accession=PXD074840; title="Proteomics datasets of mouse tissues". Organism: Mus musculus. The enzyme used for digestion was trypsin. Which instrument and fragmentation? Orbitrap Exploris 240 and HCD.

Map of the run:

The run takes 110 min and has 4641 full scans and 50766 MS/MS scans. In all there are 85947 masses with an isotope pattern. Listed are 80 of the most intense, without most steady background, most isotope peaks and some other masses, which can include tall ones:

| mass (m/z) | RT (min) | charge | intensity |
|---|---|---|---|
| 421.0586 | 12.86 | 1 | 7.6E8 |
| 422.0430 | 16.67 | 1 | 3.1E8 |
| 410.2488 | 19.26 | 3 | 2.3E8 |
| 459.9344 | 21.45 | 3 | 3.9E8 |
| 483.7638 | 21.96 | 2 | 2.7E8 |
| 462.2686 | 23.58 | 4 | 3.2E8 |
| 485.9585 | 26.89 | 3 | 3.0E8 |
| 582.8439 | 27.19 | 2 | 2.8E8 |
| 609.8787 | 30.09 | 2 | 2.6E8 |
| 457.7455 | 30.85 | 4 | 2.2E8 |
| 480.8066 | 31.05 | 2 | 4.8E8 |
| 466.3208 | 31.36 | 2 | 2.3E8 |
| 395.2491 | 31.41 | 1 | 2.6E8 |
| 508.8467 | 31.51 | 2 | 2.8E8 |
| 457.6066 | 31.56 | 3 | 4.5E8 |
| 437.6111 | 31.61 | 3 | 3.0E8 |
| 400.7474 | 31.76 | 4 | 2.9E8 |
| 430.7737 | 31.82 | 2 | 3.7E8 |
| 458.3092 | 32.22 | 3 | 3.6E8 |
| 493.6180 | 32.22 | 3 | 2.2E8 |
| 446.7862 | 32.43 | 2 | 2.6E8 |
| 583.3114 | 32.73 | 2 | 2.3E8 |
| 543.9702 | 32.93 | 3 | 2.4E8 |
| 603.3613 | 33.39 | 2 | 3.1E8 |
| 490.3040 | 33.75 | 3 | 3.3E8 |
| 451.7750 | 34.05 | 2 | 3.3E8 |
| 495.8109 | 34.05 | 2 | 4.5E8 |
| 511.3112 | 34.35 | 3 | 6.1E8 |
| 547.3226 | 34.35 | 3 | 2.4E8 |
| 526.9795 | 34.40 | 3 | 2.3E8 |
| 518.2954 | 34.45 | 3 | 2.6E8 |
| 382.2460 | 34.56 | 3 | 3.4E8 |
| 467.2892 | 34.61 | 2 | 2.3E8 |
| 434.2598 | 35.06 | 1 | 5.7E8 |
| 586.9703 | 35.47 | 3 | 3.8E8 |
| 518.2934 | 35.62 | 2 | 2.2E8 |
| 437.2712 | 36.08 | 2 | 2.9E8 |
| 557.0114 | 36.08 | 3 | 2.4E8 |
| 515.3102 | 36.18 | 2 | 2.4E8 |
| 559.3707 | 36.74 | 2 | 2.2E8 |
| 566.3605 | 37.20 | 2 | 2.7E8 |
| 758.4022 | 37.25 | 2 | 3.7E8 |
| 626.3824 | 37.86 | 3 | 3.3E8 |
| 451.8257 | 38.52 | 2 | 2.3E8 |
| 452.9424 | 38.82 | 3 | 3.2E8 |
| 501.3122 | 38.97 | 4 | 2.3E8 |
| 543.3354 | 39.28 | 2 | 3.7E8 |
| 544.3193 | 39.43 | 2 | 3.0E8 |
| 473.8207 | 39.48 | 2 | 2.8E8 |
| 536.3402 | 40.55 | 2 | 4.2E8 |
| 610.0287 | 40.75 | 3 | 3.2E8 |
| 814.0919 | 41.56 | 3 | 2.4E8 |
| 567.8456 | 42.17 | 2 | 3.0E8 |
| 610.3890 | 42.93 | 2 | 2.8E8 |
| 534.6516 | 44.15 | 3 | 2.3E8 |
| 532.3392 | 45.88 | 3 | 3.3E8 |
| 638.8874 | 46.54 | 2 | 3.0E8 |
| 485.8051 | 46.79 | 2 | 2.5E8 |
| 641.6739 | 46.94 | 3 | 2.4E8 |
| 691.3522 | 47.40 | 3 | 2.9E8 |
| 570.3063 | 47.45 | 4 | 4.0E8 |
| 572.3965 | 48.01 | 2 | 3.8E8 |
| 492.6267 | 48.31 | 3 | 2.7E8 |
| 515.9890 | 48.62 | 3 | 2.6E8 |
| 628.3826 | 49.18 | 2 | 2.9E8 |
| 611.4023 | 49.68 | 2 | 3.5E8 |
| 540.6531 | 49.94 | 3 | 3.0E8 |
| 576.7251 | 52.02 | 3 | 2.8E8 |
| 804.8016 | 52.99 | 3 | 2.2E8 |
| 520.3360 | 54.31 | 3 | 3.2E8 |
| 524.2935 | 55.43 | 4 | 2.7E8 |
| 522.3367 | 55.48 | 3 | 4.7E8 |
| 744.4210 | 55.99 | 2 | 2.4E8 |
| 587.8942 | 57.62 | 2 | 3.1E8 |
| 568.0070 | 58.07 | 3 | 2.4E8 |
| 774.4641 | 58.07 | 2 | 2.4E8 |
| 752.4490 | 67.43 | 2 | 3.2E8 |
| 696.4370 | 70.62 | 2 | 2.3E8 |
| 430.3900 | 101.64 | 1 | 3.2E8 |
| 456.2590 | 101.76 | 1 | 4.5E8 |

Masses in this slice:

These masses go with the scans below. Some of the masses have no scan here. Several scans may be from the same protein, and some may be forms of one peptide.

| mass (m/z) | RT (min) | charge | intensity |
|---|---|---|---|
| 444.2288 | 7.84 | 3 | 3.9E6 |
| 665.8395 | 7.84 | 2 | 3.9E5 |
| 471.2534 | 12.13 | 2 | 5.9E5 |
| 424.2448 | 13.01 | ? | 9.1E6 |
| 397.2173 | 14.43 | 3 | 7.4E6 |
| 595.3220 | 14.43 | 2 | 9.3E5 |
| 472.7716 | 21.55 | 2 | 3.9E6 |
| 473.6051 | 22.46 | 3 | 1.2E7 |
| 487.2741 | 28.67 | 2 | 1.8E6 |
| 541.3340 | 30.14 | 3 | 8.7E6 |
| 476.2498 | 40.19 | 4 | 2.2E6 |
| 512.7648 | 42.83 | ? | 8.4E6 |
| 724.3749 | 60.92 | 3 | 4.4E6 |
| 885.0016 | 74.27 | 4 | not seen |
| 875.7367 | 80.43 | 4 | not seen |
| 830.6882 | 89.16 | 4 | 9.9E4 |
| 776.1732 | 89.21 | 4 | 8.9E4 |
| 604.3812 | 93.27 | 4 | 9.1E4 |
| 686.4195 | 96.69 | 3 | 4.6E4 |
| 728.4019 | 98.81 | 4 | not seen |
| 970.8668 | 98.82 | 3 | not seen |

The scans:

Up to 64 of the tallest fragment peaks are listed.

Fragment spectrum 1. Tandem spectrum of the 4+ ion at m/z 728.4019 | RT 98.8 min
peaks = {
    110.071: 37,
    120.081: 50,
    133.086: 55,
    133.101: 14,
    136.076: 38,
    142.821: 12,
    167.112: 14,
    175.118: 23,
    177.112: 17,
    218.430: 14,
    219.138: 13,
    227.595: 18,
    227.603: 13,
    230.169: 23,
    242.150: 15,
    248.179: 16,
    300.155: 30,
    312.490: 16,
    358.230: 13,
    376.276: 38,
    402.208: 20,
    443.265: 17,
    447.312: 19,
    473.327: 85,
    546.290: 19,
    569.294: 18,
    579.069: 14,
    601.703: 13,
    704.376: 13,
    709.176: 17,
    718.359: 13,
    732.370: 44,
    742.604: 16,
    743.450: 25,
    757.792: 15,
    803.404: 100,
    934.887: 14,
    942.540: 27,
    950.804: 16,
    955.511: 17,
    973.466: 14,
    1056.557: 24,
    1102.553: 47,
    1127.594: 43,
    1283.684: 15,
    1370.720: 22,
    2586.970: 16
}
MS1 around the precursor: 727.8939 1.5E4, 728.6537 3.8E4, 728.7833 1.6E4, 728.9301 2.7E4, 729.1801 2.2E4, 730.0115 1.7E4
Fragment annotation:
  175.12 y1 +R
  569.29 y4 +AWH
  955.51 y8
  1056.56 y9 +T
  1127.59 y10 +A
  1283.68 y12 +GV
  1370.72 y13 +S
  358.23 b1 +(tmt)-Q
  546.29 b3 +MG
  732.37 b4 +W
  803.40 b5 +A
  1102.55 b8 +LAD
  704.38 a4
  300.16 int. LAD
  110.07 Imm-H
  230.17 intact tag
ID: (tmt)-QMGWALADLLLVSGVATATTLAWHR
Confidence in the match: confident, 99%

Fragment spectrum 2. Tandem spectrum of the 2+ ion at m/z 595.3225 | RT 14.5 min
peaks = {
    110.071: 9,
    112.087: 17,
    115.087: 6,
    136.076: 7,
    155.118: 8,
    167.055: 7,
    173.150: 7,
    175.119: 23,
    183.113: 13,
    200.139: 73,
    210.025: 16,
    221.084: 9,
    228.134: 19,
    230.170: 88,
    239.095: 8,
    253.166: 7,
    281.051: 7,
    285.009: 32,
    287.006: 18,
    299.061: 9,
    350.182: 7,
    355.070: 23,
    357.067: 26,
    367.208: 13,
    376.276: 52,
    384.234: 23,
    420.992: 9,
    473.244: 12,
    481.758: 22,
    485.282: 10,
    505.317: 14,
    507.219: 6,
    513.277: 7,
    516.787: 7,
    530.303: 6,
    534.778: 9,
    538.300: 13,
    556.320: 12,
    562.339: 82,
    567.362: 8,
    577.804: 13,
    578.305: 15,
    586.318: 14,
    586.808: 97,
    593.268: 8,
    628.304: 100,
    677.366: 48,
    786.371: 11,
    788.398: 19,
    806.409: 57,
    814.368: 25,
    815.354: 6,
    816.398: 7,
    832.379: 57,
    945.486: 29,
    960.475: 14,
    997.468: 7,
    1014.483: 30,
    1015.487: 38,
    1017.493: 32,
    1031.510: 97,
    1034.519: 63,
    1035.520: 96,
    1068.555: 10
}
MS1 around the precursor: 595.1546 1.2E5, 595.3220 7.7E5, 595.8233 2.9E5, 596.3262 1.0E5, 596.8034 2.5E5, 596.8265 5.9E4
Fragment annotation:
  376.28 y1 +K(tmt)
  505.32 y2 +E
  562.34 y3 +G
  677.37 y4 +D
  806.41 y5 +E
  481.76 y6^2 +R
  538.30 y7^2 +L
  228.13 b2 +NL
  384.23 b3 +R
  513.28 b4 +E
  628.30 b5 +D
  814.37 b7 +GE
  788.40 y5-H2O
  945.49 y6-NH3
  473.24 y6-NH3^2
  367.21 b3-NH3
  200.14 a2
  485.28 a4
  786.37 a7
  586.32 parent-H2O^2
  586.81 parent-NH3^2
  112.09 Imm-R-NH3
  230.17 intact tag
ID: NLREDGEK(tmt)
Confidence in the match: confident, 99%

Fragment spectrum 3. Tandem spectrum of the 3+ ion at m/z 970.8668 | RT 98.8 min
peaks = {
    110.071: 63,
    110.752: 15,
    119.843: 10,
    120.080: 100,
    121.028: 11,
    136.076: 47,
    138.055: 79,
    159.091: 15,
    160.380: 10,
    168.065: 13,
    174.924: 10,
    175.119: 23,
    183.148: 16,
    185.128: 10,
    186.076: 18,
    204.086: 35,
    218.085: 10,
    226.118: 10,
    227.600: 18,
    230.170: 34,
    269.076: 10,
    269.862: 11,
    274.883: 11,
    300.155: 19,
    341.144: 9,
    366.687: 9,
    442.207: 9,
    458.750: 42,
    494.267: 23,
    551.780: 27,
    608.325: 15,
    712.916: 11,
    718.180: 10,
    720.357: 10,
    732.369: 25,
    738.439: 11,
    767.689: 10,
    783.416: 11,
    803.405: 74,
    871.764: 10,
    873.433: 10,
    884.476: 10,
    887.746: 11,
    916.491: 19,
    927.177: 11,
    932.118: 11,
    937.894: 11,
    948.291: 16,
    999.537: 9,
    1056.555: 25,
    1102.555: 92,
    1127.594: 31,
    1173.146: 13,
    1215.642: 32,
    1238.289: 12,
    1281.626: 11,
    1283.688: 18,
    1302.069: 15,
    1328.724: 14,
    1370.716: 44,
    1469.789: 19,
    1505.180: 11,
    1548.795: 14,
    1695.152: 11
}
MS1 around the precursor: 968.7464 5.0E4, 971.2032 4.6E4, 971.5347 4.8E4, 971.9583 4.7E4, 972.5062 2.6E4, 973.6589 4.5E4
Same neutral mass as scan 1, in a different charge state and at about the same time. Shared peaks include scan 1's b4, b5, b8, y1, y9, y10, y12 and y13.
Fragment annotation:
  175.12 y1 +R
  783.42 y6
  884.48 y7 +T
  1056.56 y9 +TA
  1127.59 y10 +A
  1283.69 y12 +GV
  1370.72 y13 +S
  1469.79 y14 +V
  732.37 b4
  803.41 b5 +A
  916.49 b6 +L
  1102.56 b8 +AD
  1215.64 b9 +L
  1328.72 b10 +L
  300.16 int. LAD
  110.07 Imm-H
  159.09 Imm-W
  230.17 intact tag
ID: (tmt)-QMGWALADLLLVSGVATATTLAWHR
Confidence in the match: confident, 99%

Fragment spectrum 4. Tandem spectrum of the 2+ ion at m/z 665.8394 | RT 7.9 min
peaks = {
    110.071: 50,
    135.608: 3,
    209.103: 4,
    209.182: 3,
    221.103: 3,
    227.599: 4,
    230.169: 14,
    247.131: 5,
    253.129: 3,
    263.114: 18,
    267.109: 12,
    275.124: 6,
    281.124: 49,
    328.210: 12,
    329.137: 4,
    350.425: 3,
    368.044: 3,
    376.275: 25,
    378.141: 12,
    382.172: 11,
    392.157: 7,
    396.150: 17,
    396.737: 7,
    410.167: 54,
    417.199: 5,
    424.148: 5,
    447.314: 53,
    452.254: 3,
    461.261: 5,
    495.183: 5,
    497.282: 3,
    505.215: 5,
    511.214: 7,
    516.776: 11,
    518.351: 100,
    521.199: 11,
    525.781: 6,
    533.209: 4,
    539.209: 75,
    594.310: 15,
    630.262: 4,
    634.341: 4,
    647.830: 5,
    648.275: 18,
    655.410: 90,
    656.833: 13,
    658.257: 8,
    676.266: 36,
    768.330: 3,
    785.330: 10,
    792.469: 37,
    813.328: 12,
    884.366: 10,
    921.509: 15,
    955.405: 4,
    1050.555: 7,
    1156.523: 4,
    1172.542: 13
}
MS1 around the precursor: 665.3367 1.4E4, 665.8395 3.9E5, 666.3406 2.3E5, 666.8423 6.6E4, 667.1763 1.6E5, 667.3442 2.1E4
Fragment annotation:
  376.28 y1 +K(tmt)
  447.31 y2 +A
  518.35 y3 +A
  655.41 y4 +H
  328.21 y4^2
  792.47 y5 +H
  396.74 y5^2
  921.51 y6 +E
  461.26 y6^2
  1050.56 y7 +E
  525.78 y7^2
  594.31 y8^2 +H
  281.12 b2 +(ac)-TH
  410.17 b3 +E
  539.21 b4 +E
  676.27 b5 +H
  813.33 b6 +H
  884.37 b7 +A
  955.41 b8 +A
  452.25 y6-H2O^2
  516.78 y7-H2O^2
  263.11 b2-H2O
  392.16 b3-H2O
  521.20 b4-H2O
  658.26 b5-H2O
  253.13 a2
  382.17 a3
  511.21 a4
  648.28 a5
  785.33 a6
  656.83 parent-H2O^2
  209.10 int. HA
  247.13 int. HH-CO
  267.11 int. HE
  275.12 int. HH
  378.14 int. HEE-H2O
  396.15 int. HEE
  417.20 int. HHAA
  533.21 int. HEEH
  110.07 Imm-H
  230.17 intact tag
ID: (ac)-THEEHHAAK(tmt)
Confidence in the match: confident, 99%

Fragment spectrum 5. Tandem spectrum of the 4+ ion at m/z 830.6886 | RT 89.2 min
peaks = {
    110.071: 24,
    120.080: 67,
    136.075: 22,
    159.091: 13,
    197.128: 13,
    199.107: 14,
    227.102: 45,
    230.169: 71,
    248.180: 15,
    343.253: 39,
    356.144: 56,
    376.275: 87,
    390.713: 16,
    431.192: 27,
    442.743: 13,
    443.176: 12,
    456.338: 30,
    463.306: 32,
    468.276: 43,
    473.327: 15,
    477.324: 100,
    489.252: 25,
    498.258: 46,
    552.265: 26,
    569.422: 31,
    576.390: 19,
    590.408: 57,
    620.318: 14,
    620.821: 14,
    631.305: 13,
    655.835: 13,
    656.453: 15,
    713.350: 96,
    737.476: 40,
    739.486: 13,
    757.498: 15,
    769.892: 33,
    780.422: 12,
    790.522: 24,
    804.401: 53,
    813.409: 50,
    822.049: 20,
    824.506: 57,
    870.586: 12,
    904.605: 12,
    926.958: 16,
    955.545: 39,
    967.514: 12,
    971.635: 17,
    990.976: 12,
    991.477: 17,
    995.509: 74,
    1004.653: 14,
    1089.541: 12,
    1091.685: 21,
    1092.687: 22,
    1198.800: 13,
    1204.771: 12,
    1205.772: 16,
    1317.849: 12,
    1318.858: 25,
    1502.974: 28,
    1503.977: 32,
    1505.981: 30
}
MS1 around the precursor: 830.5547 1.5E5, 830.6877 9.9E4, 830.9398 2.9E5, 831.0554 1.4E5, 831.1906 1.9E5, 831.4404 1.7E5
Fragment annotation:
  376.28 y1 +K(tmt)
  477.32 y2 +T
  590.41 y3 +L
  737.48 y4 +F
  824.51 y5 +S
  955.55 y6 +M
  468.28 b2 +(tmt)-TH
  780.42 b5 +PSQ
  390.71 b5^2
  995.51 b7 +SQ
  498.26 b7^2
  620.32 b9^2 +PF
  655.84 b10^2 +A
  713.35 b11^2 +D
  769.89 b12^2 +L
  813.41 b13^2 +S
  990.98 b16^2 +PEE
  489.25 b7-H2O^2
  804.40 b13-H2O^2
  967.51 a7
  199.11 int. PE-CO
  227.10 int. PE
  356.14 int. PEE
  431.19 int. PFAD
  443.18 int. SPEE
  631.31 int. PFADLS
  110.07 Imm-H
  120.08 Imm-F
  230.17 intact tag
  620.82 b9^2 iso1
  991.48 b16^2 iso1
ID: (tmt)-THPSQSQPFADLSPEELTAVMSFLTK(tmt)
Confidence in the match: confident, 99%
Likely also present: (tmt)-LLLSTLTLLSK(tmt) [z=2] - b2 456.34, y2 463.31, b3 569.42, y3 576.39, b4 656.45, b5 757.50, y5 790.52, b6 870.59, b7 971.64, y7 1004.65, y8 1091.69, y9 1204.77, y10 1317.85

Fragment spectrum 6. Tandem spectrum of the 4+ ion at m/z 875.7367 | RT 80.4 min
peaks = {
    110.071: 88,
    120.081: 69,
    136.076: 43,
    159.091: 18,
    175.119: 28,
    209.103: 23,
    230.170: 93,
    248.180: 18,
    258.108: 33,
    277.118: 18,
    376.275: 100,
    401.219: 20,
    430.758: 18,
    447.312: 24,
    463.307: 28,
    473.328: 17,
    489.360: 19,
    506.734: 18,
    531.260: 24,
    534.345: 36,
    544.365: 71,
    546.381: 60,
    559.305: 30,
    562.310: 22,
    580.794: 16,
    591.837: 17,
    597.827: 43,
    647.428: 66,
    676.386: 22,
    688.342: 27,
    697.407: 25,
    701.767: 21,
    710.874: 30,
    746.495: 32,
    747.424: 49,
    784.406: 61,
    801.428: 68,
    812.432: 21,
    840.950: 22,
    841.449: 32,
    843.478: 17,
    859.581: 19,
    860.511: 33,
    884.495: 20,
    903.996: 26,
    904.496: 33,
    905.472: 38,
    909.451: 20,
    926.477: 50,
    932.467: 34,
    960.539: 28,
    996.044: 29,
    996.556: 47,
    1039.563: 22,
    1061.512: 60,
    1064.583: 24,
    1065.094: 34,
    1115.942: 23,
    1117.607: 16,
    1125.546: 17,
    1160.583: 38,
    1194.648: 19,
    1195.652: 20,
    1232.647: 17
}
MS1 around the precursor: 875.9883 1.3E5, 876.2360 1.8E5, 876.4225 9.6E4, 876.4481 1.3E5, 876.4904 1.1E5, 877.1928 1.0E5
Fragment annotation:
  376.28 y1 +K(tmt)
  447.31 y2 +A
  904.00 y12^2
  960.54 y13^2 +L
  1064.58 y15^2 +HA
  676.39 b4
  747.42 b5 +A
  860.51 b6 +L
  1117.61 b8 +QE
  110.07 Imm-H
  120.08 Imm-F
  230.17 intact tag
  904.50 y12^2 iso1
  1065.09 y15^2 iso1
ID: (tmt)-VEFAALQEALAHALTEK(tmt)EGTDQELAK(tmt)
Confidence in the match: probable, 90%

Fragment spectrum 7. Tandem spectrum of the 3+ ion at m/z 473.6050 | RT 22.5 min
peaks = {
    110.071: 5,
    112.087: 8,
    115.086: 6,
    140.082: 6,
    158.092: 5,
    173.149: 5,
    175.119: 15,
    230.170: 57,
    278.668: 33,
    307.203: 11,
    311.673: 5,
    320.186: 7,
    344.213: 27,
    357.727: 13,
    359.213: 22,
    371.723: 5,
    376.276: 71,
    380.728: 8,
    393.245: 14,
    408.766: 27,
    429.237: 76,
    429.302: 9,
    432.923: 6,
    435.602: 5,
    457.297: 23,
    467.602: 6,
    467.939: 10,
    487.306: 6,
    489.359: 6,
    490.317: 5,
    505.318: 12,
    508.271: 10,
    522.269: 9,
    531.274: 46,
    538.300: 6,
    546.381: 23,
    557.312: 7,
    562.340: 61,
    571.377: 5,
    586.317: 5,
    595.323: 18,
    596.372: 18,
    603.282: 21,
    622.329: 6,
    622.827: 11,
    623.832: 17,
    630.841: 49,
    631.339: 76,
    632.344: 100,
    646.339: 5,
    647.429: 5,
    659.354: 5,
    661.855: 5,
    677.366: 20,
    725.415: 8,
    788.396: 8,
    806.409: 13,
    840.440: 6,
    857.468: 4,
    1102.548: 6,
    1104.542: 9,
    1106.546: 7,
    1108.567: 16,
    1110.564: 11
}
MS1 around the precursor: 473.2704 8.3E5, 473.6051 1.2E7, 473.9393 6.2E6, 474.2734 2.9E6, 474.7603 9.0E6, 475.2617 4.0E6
Against scan 2, this peptide measures about 229.16 Da heavier. Shared peaks include scan 2's y1, y2, y3, y4, y5 and y7^2. Shifted by that mass: scan 2's b2 to 457.30, b5 to 857.47.
Fragment annotation:
  376.28 y1 +K(tmt)
  505.32 y2 +E
  562.34 y3 +G
  677.37 y4 +D
  806.41 y5 +E
  538.30 y7^2 +LR
  344.21 b1 +(tmt)-N
  457.30 b2 +L
  307.20 b3^2 +R
  371.72 b4^2 +E
  857.47 b5 +D
  429.24 b5^2
  522.27 b7^2 +GE
  487.31 y2-H2O
  659.35 y4-H2O
  788.40 y5-H2O
  596.37 b3-NH3
  725.42 b4-NH3
  840.44 b5-NH3
  429.30 a2
  467.60 parent-H2O^3
  112.09 Imm-R-NH3
  230.17 intact tag
ID: (tmt)-NLREDGEK(tmt)
Confidence in the match: confident, 99%

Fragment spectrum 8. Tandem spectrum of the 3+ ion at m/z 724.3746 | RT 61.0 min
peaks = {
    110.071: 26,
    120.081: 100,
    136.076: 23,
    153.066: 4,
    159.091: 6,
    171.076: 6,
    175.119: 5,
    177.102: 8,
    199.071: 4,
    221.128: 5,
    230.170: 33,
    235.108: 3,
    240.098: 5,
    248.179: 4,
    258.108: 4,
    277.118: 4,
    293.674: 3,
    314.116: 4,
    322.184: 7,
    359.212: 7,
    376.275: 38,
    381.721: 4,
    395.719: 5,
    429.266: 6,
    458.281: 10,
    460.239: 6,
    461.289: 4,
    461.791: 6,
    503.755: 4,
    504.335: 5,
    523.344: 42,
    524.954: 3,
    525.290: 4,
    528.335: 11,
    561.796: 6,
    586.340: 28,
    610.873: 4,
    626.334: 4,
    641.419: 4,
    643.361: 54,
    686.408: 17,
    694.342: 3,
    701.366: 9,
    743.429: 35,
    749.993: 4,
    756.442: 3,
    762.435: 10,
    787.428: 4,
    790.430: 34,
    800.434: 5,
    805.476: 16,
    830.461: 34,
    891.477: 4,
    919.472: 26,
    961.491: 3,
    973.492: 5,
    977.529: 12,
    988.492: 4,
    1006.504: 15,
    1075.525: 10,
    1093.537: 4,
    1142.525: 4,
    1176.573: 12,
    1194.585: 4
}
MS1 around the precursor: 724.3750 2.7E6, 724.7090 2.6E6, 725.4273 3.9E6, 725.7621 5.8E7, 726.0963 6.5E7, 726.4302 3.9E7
Fragment annotation:
  376.28 y1 +K(tmt)
  523.34 y2 +F
  686.41 y3 +Y
  743.43 y4 +G
  830.46 y5 +S
  977.53 y6 +F
  359.21 b1 +(tmt)-E
  458.28 b2 +V
  586.34 b3 +Q
  643.36 b4 +G
  790.43 b5 +F
  919.47 b6 +E
  1006.50 b7 +S
  1093.54 b8 +S
  1194.59 b9 +T
  626.33 b4-NH3
  988.49 b7-H2O
  1075.53 b8-H2O
  1176.57 b9-H2O
  762.44 a5
  891.48 a6
  235.11 int. FS
  277.12 int. FE
  120.08 Imm-F
  136.08 Imm-Y
  230.17 intact tag
ID: (tmt)-EVQGFESSTFSGYFK(tmt)
Confidence in the match: confident, 99%

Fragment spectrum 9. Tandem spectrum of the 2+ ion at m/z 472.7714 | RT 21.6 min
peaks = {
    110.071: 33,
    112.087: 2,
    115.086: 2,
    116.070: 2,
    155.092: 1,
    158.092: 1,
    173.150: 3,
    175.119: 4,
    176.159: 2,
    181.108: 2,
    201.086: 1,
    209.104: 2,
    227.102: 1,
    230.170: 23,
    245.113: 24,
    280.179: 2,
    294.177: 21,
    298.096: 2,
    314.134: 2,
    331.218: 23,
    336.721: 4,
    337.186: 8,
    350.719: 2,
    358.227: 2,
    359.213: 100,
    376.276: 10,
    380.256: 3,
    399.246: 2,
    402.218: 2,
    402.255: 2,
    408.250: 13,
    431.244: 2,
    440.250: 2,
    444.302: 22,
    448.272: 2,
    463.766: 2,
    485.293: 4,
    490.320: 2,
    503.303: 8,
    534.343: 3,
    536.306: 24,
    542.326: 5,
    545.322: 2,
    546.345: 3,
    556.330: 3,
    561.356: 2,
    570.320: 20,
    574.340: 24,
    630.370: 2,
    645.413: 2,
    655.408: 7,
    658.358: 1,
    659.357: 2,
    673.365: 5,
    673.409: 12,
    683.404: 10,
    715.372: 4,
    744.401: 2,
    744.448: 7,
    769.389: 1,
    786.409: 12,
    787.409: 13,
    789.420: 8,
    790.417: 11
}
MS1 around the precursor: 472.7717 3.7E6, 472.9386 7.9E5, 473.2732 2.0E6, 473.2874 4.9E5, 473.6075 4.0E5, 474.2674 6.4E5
Fragment annotation:
  245.11 y2 +PE
  658.36 y6
  431.24 b3 +(tmt)-GGS
  294.18 b4^2 +R
  350.72 b5^2 +L
  399.25 b6^2 +P
  227.10 y2-H2O
  570.32 b4-NH3
  683.40 b5-NH3
  463.77 parent-H2O^2
  112.09 Imm-R-NH3
  230.17 intact tag
ID: (tmt)-GGSRLPE
Confidence in the match: confident, 98%
Likely also present: (tmt)-TATAVAHC(cam)K(tmt) [z=3] - y1 376.28, b2 402.26, b3 503.30, y2 536.31, b4 574.34, y3 673.37, b5 673.41, y4 744.40, b6 744.45

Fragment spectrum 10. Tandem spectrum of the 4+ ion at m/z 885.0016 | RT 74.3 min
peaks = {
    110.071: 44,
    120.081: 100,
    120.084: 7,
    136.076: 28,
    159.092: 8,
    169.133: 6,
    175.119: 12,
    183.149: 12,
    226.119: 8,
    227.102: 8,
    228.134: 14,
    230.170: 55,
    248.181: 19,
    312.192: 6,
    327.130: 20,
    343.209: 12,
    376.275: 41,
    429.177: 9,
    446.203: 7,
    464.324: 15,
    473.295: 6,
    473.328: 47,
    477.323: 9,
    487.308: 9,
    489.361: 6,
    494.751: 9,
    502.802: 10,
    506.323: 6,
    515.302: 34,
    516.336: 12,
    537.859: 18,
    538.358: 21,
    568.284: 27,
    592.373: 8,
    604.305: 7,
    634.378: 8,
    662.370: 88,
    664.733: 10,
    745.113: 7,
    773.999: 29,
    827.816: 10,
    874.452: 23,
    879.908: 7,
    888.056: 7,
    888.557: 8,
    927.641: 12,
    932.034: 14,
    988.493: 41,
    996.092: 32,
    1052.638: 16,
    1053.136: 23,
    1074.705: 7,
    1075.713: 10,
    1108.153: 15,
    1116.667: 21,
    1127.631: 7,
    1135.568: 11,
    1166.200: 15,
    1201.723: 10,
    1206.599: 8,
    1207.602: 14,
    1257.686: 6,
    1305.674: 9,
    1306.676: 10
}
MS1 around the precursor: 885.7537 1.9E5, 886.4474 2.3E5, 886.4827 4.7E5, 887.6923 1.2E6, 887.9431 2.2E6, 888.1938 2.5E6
Fragment annotation:
  376.28 y1 +K(tmt)
  473.33 y2 +P
  927.64 y4 +PK(tmt)
  464.32 y4^2
  1074.71 y5 +F
  537.86 y5^2
  774.00 y7^2 +K(tmt)D
  516.34 y7^3
  888.06 y9^2 +LD
  592.37 y9^3
  996.09 y11^2 +SE
  1052.64 y12^2 +I
  1116.67 y13^2 +Q
  1166.20 y14^2 +V
  1201.72 y15^2 +A
  515.30 b3 +(tmt)-EGV
  662.37 b4 +F
  874.45 b6 +PD
  988.49 b7 +N
  1135.57 b8 +F
  1206.60 b9 +A
  1305.67 b10 +V
  1108.15 y13-NH3^2
  487.31 a3
  634.38 a4
  228.13 int. VQ
  327.13 int. PDN
  473.30 int. DK(tmt)
  120.08 Imm-F
  230.17 intact tag
  538.36 y5^2 iso1
  888.56 y9^2 iso1
  1053.14 y12^2 iso1
  1306.68 b10 iso1
ID: (tmt)-EGVFPDNFAVQISELDK(tmt)DFPK(tmt)PK(tmt)
Confidence in the match: confident, 99%

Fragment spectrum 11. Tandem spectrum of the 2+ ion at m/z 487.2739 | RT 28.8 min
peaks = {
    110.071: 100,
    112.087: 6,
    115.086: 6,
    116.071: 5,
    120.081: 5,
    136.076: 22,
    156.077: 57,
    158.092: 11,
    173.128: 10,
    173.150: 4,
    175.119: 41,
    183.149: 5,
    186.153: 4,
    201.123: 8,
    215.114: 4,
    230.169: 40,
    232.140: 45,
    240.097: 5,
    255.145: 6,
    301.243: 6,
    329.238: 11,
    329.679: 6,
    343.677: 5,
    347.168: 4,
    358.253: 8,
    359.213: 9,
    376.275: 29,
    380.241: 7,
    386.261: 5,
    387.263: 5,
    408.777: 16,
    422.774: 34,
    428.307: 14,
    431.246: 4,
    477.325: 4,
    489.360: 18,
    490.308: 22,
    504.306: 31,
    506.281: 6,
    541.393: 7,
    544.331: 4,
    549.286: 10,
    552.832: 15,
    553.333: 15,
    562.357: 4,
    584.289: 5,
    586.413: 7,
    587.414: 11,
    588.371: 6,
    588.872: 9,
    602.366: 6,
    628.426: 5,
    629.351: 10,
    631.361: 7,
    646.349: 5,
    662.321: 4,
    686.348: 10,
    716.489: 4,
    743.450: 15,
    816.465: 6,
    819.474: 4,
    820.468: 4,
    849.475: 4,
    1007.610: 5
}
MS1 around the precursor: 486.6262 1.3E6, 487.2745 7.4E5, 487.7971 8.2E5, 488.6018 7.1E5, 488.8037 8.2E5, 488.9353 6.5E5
Fragment annotation: nothing assigned
ID: unassigned

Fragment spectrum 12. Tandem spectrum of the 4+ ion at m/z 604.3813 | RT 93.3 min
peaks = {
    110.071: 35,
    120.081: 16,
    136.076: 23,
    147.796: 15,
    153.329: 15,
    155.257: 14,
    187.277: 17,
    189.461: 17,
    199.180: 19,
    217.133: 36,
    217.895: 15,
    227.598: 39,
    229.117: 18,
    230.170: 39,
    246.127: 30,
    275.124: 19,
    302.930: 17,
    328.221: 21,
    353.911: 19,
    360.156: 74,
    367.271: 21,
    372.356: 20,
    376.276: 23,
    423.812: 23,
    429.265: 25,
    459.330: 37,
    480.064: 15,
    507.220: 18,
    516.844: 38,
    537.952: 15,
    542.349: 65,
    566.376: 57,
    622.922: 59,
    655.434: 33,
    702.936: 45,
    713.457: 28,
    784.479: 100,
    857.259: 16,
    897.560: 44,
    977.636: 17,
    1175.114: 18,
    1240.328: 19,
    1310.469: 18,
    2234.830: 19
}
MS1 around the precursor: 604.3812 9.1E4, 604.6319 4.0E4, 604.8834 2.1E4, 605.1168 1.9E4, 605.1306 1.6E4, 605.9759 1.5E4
Fragment annotation:
  376.28 y1 +K(tmt)
  367.27 y2^2 +K(tmt)
  423.81 y3^2 +L
  459.33 y4^2 +A
  516.84 y5^2 +D
  566.38 y6^2 +V
  622.92 y7^2 +I
  702.94 y8^2 +C(cam)
  429.27 b2 +(tmt)-AQ
  542.35 b3 +I
  655.43 b4 +I
  784.48 b5 +E
  897.56 b6 +L
  230.17 intact tag
ID: (tmt)-AQIIELLC(cam)IVDALK(tmt)K(tmt)
Confidence in the match: confident, 99%

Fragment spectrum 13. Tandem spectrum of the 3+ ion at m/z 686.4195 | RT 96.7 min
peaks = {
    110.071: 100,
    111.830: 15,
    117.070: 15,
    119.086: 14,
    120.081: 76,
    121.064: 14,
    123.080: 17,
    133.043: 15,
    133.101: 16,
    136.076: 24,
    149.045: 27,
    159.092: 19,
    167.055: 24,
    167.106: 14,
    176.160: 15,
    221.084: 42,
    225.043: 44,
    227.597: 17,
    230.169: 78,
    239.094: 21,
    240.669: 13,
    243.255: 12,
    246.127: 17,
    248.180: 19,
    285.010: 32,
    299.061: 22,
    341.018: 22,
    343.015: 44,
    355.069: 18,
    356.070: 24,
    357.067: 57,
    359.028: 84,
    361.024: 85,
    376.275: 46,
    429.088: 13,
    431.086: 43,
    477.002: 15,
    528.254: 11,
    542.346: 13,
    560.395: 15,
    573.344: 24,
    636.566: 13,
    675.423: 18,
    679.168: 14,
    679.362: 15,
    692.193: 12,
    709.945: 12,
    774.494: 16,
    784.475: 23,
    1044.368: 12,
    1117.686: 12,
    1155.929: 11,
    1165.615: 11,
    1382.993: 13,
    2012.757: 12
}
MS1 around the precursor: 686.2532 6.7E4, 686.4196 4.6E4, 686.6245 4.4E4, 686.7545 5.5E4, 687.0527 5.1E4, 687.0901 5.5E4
Against scan 12, this peptide measures about 357.26 Da lighter. Recurring here: that scan's b3, b5 and y1.
Fragment annotation:
  376.28 y1 +K(tmt)
  560.40 y3 +AL
  675.42 y4 +D
  774.49 y5 +V
  542.35 b3 +(tmt)-AQI
  784.48 b5 +IE
  133.04 Imm-C(cam)
  230.17 intact tag
ID: (tmt)-AQIIELLC(cam)IVDALK(tmt)
Confidence in the match: probable, 90%

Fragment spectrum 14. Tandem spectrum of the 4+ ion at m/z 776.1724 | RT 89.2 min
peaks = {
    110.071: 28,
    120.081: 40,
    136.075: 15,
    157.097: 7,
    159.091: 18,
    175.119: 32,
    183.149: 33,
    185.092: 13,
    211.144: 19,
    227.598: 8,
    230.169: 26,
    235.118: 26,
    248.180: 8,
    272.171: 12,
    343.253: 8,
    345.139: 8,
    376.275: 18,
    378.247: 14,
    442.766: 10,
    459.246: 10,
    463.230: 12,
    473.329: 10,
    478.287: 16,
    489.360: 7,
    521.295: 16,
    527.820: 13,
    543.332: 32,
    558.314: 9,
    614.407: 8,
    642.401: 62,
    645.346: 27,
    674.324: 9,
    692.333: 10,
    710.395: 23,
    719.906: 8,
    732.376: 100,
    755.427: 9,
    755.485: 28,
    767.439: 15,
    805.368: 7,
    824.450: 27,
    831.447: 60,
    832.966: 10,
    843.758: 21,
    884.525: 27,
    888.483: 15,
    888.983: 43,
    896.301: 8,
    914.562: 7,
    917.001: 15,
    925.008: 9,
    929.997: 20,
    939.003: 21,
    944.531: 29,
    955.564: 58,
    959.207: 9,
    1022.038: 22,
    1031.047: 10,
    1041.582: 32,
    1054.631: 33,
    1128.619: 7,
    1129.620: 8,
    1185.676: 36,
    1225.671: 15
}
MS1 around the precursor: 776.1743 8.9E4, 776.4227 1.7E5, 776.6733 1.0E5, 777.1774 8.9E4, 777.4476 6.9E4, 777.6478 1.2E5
Fragment annotation:
  175.12 y1 +R
  459.25 y3 +FH
  558.31 y4 +V
  645.35 y5 +S
  732.38 y6 +S
  831.45 y7 +V
  944.53 y8 +L
  1041.58 y9 +P
  521.30 y9^2
  1128.62 y10 +S
  1225.67 y11 +P
  343.25 b1 +(tmt)-L
  543.33 b3 +AE
  642.40 b4 +V
  755.49 b5 +L
  884.53 b6 +E
  955.56 b7 +A
  1054.63 b8 +V
  1185.68 b9 +M
  710.40 b11^2 +PH
  824.45 b13^2 +LD
  888.48 b14^2 +Q
  939.00 b15^2 +T
  1031.05 b17^2 +PS
  930.00 b15-H2O^2
  1022.04 b17-H2O^2
  614.41 a4
  157.10 int. PS-CO
  183.15 int. PL-CO
  185.09 int. PS
  211.14 int. PL
  235.12 int. PH
  345.14 int. DQT
  463.23 int. PHLD
  692.33 int. PHLDQT
  110.07 Imm-H
  120.08 Imm-F
  230.17 intact tag
  1129.62 y10 iso1
ID: (tmt)-LAEVLEAVMPHLDQTPSPLVSSVFHR
Confidence in the match: confident, 99%

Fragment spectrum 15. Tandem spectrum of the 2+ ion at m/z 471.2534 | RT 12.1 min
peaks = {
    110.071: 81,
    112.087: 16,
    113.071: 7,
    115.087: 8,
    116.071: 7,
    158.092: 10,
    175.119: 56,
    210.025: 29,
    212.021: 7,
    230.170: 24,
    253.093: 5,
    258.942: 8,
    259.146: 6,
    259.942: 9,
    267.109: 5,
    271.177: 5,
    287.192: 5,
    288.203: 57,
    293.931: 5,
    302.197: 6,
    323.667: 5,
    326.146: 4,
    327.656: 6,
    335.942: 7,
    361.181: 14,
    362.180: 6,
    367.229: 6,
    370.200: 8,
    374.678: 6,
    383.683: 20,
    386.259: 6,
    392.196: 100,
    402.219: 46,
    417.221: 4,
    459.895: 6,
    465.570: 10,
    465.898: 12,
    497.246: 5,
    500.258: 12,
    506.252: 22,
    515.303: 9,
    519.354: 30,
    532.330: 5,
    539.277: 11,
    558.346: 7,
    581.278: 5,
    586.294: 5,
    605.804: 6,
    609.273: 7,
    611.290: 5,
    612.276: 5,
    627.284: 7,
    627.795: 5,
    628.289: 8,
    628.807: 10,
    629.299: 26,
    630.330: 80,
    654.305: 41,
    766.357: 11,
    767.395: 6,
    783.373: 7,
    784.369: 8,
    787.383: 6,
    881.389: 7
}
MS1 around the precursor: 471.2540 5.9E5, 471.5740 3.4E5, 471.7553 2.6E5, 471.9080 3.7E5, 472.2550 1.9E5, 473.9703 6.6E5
Fragment annotation: nothing assigned
ID: no peptide assigned

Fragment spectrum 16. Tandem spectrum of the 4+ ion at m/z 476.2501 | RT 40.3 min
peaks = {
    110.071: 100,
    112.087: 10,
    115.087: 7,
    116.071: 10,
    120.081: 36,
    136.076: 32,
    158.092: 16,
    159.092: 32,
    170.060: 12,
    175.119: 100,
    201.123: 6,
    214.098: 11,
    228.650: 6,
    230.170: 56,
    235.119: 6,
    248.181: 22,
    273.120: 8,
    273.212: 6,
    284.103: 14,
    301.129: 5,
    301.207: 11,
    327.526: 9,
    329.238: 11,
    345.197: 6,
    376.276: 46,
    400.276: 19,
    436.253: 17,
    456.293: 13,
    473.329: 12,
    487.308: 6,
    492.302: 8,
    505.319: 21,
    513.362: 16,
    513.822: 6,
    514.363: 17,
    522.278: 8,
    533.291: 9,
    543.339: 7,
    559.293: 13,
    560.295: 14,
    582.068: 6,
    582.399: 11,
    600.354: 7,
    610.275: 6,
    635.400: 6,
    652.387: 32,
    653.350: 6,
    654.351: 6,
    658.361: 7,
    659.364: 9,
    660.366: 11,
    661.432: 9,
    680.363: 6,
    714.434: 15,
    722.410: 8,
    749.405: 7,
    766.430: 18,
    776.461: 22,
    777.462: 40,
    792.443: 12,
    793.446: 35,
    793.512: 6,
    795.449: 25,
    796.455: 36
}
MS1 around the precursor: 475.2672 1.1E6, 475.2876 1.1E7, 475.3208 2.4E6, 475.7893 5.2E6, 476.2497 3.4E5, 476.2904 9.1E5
Fragment annotation: nothing assigned
ID: unknown

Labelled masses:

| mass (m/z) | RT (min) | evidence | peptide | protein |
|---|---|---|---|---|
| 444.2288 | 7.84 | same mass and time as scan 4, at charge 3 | (ac)-THEEHHAAK(tmt) | Pfkm |
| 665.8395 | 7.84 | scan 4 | (ac)-THEEHHAAK(tmt) | Pfkm |
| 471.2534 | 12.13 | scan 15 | no label | - |
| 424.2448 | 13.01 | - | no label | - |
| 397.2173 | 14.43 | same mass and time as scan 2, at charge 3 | NLREDGEK(tmt) | Gnai2 (or a close relative) |
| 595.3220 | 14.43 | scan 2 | NLREDGEK(tmt) | Gnai2 (or a close relative) |
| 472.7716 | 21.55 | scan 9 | (tmt)-GGSRLPE | Tspo |
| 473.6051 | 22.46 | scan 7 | (tmt)-NLREDGEK(tmt) | Gnai2 (or a close relative) |
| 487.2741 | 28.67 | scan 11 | no label | - |
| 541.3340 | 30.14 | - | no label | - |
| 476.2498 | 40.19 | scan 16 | no label | - |
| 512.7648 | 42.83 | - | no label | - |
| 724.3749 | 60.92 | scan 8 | (tmt)-EVQGFESSTFSGYFK(tmt) | Gsn |
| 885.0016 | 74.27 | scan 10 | (tmt)-EGVFPDNFAVQISELDK(tmt)DFPK(tmt)PK(tmt) | Cd2ap |
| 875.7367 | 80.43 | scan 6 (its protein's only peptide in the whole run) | (tmt)-VEFAALQEALAHALTEK(tmt)EGTDQELAK(tmt) | Numa1 (rests on one peptide) |
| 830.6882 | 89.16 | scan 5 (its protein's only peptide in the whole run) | (tmt)-THPSQSQPFADLSPEELTAVMSFLTK(tmt) | Aoc3 (rests on one peptide) |
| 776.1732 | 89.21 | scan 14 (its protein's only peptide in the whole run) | (tmt)-LAEVLEAVMPHLDQTPSPLVSSVFHR | Ube4a (rests on one peptide) |
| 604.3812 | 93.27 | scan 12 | (tmt)-AQIIELLC(cam)IVDALK(tmt)K(tmt) | Cd2ap |
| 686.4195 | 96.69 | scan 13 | (tmt)-AQIIELLC(cam)IVDALK(tmt) | Cd2ap |
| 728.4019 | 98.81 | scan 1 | (tmt)-QMGWALADLLLVSGVATATTLAWHR | Tspo |
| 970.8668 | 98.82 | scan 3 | (tmt)-QMGWALADLLLVSGVATATTLAWHR | Tspo |

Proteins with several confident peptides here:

- Scans 1, 3 and 9: 2 peptides of Translocator protein (Tspo, P50637). These scans cover residues 104-128 and 163-169 of its 169 residues.
- Scans 10, 12 and 13: 3 peptides of CD2-associated protein (Cd2ap, Q9JLQ0). These scans cover residues 317-339 and 586-600 of its 637 residues.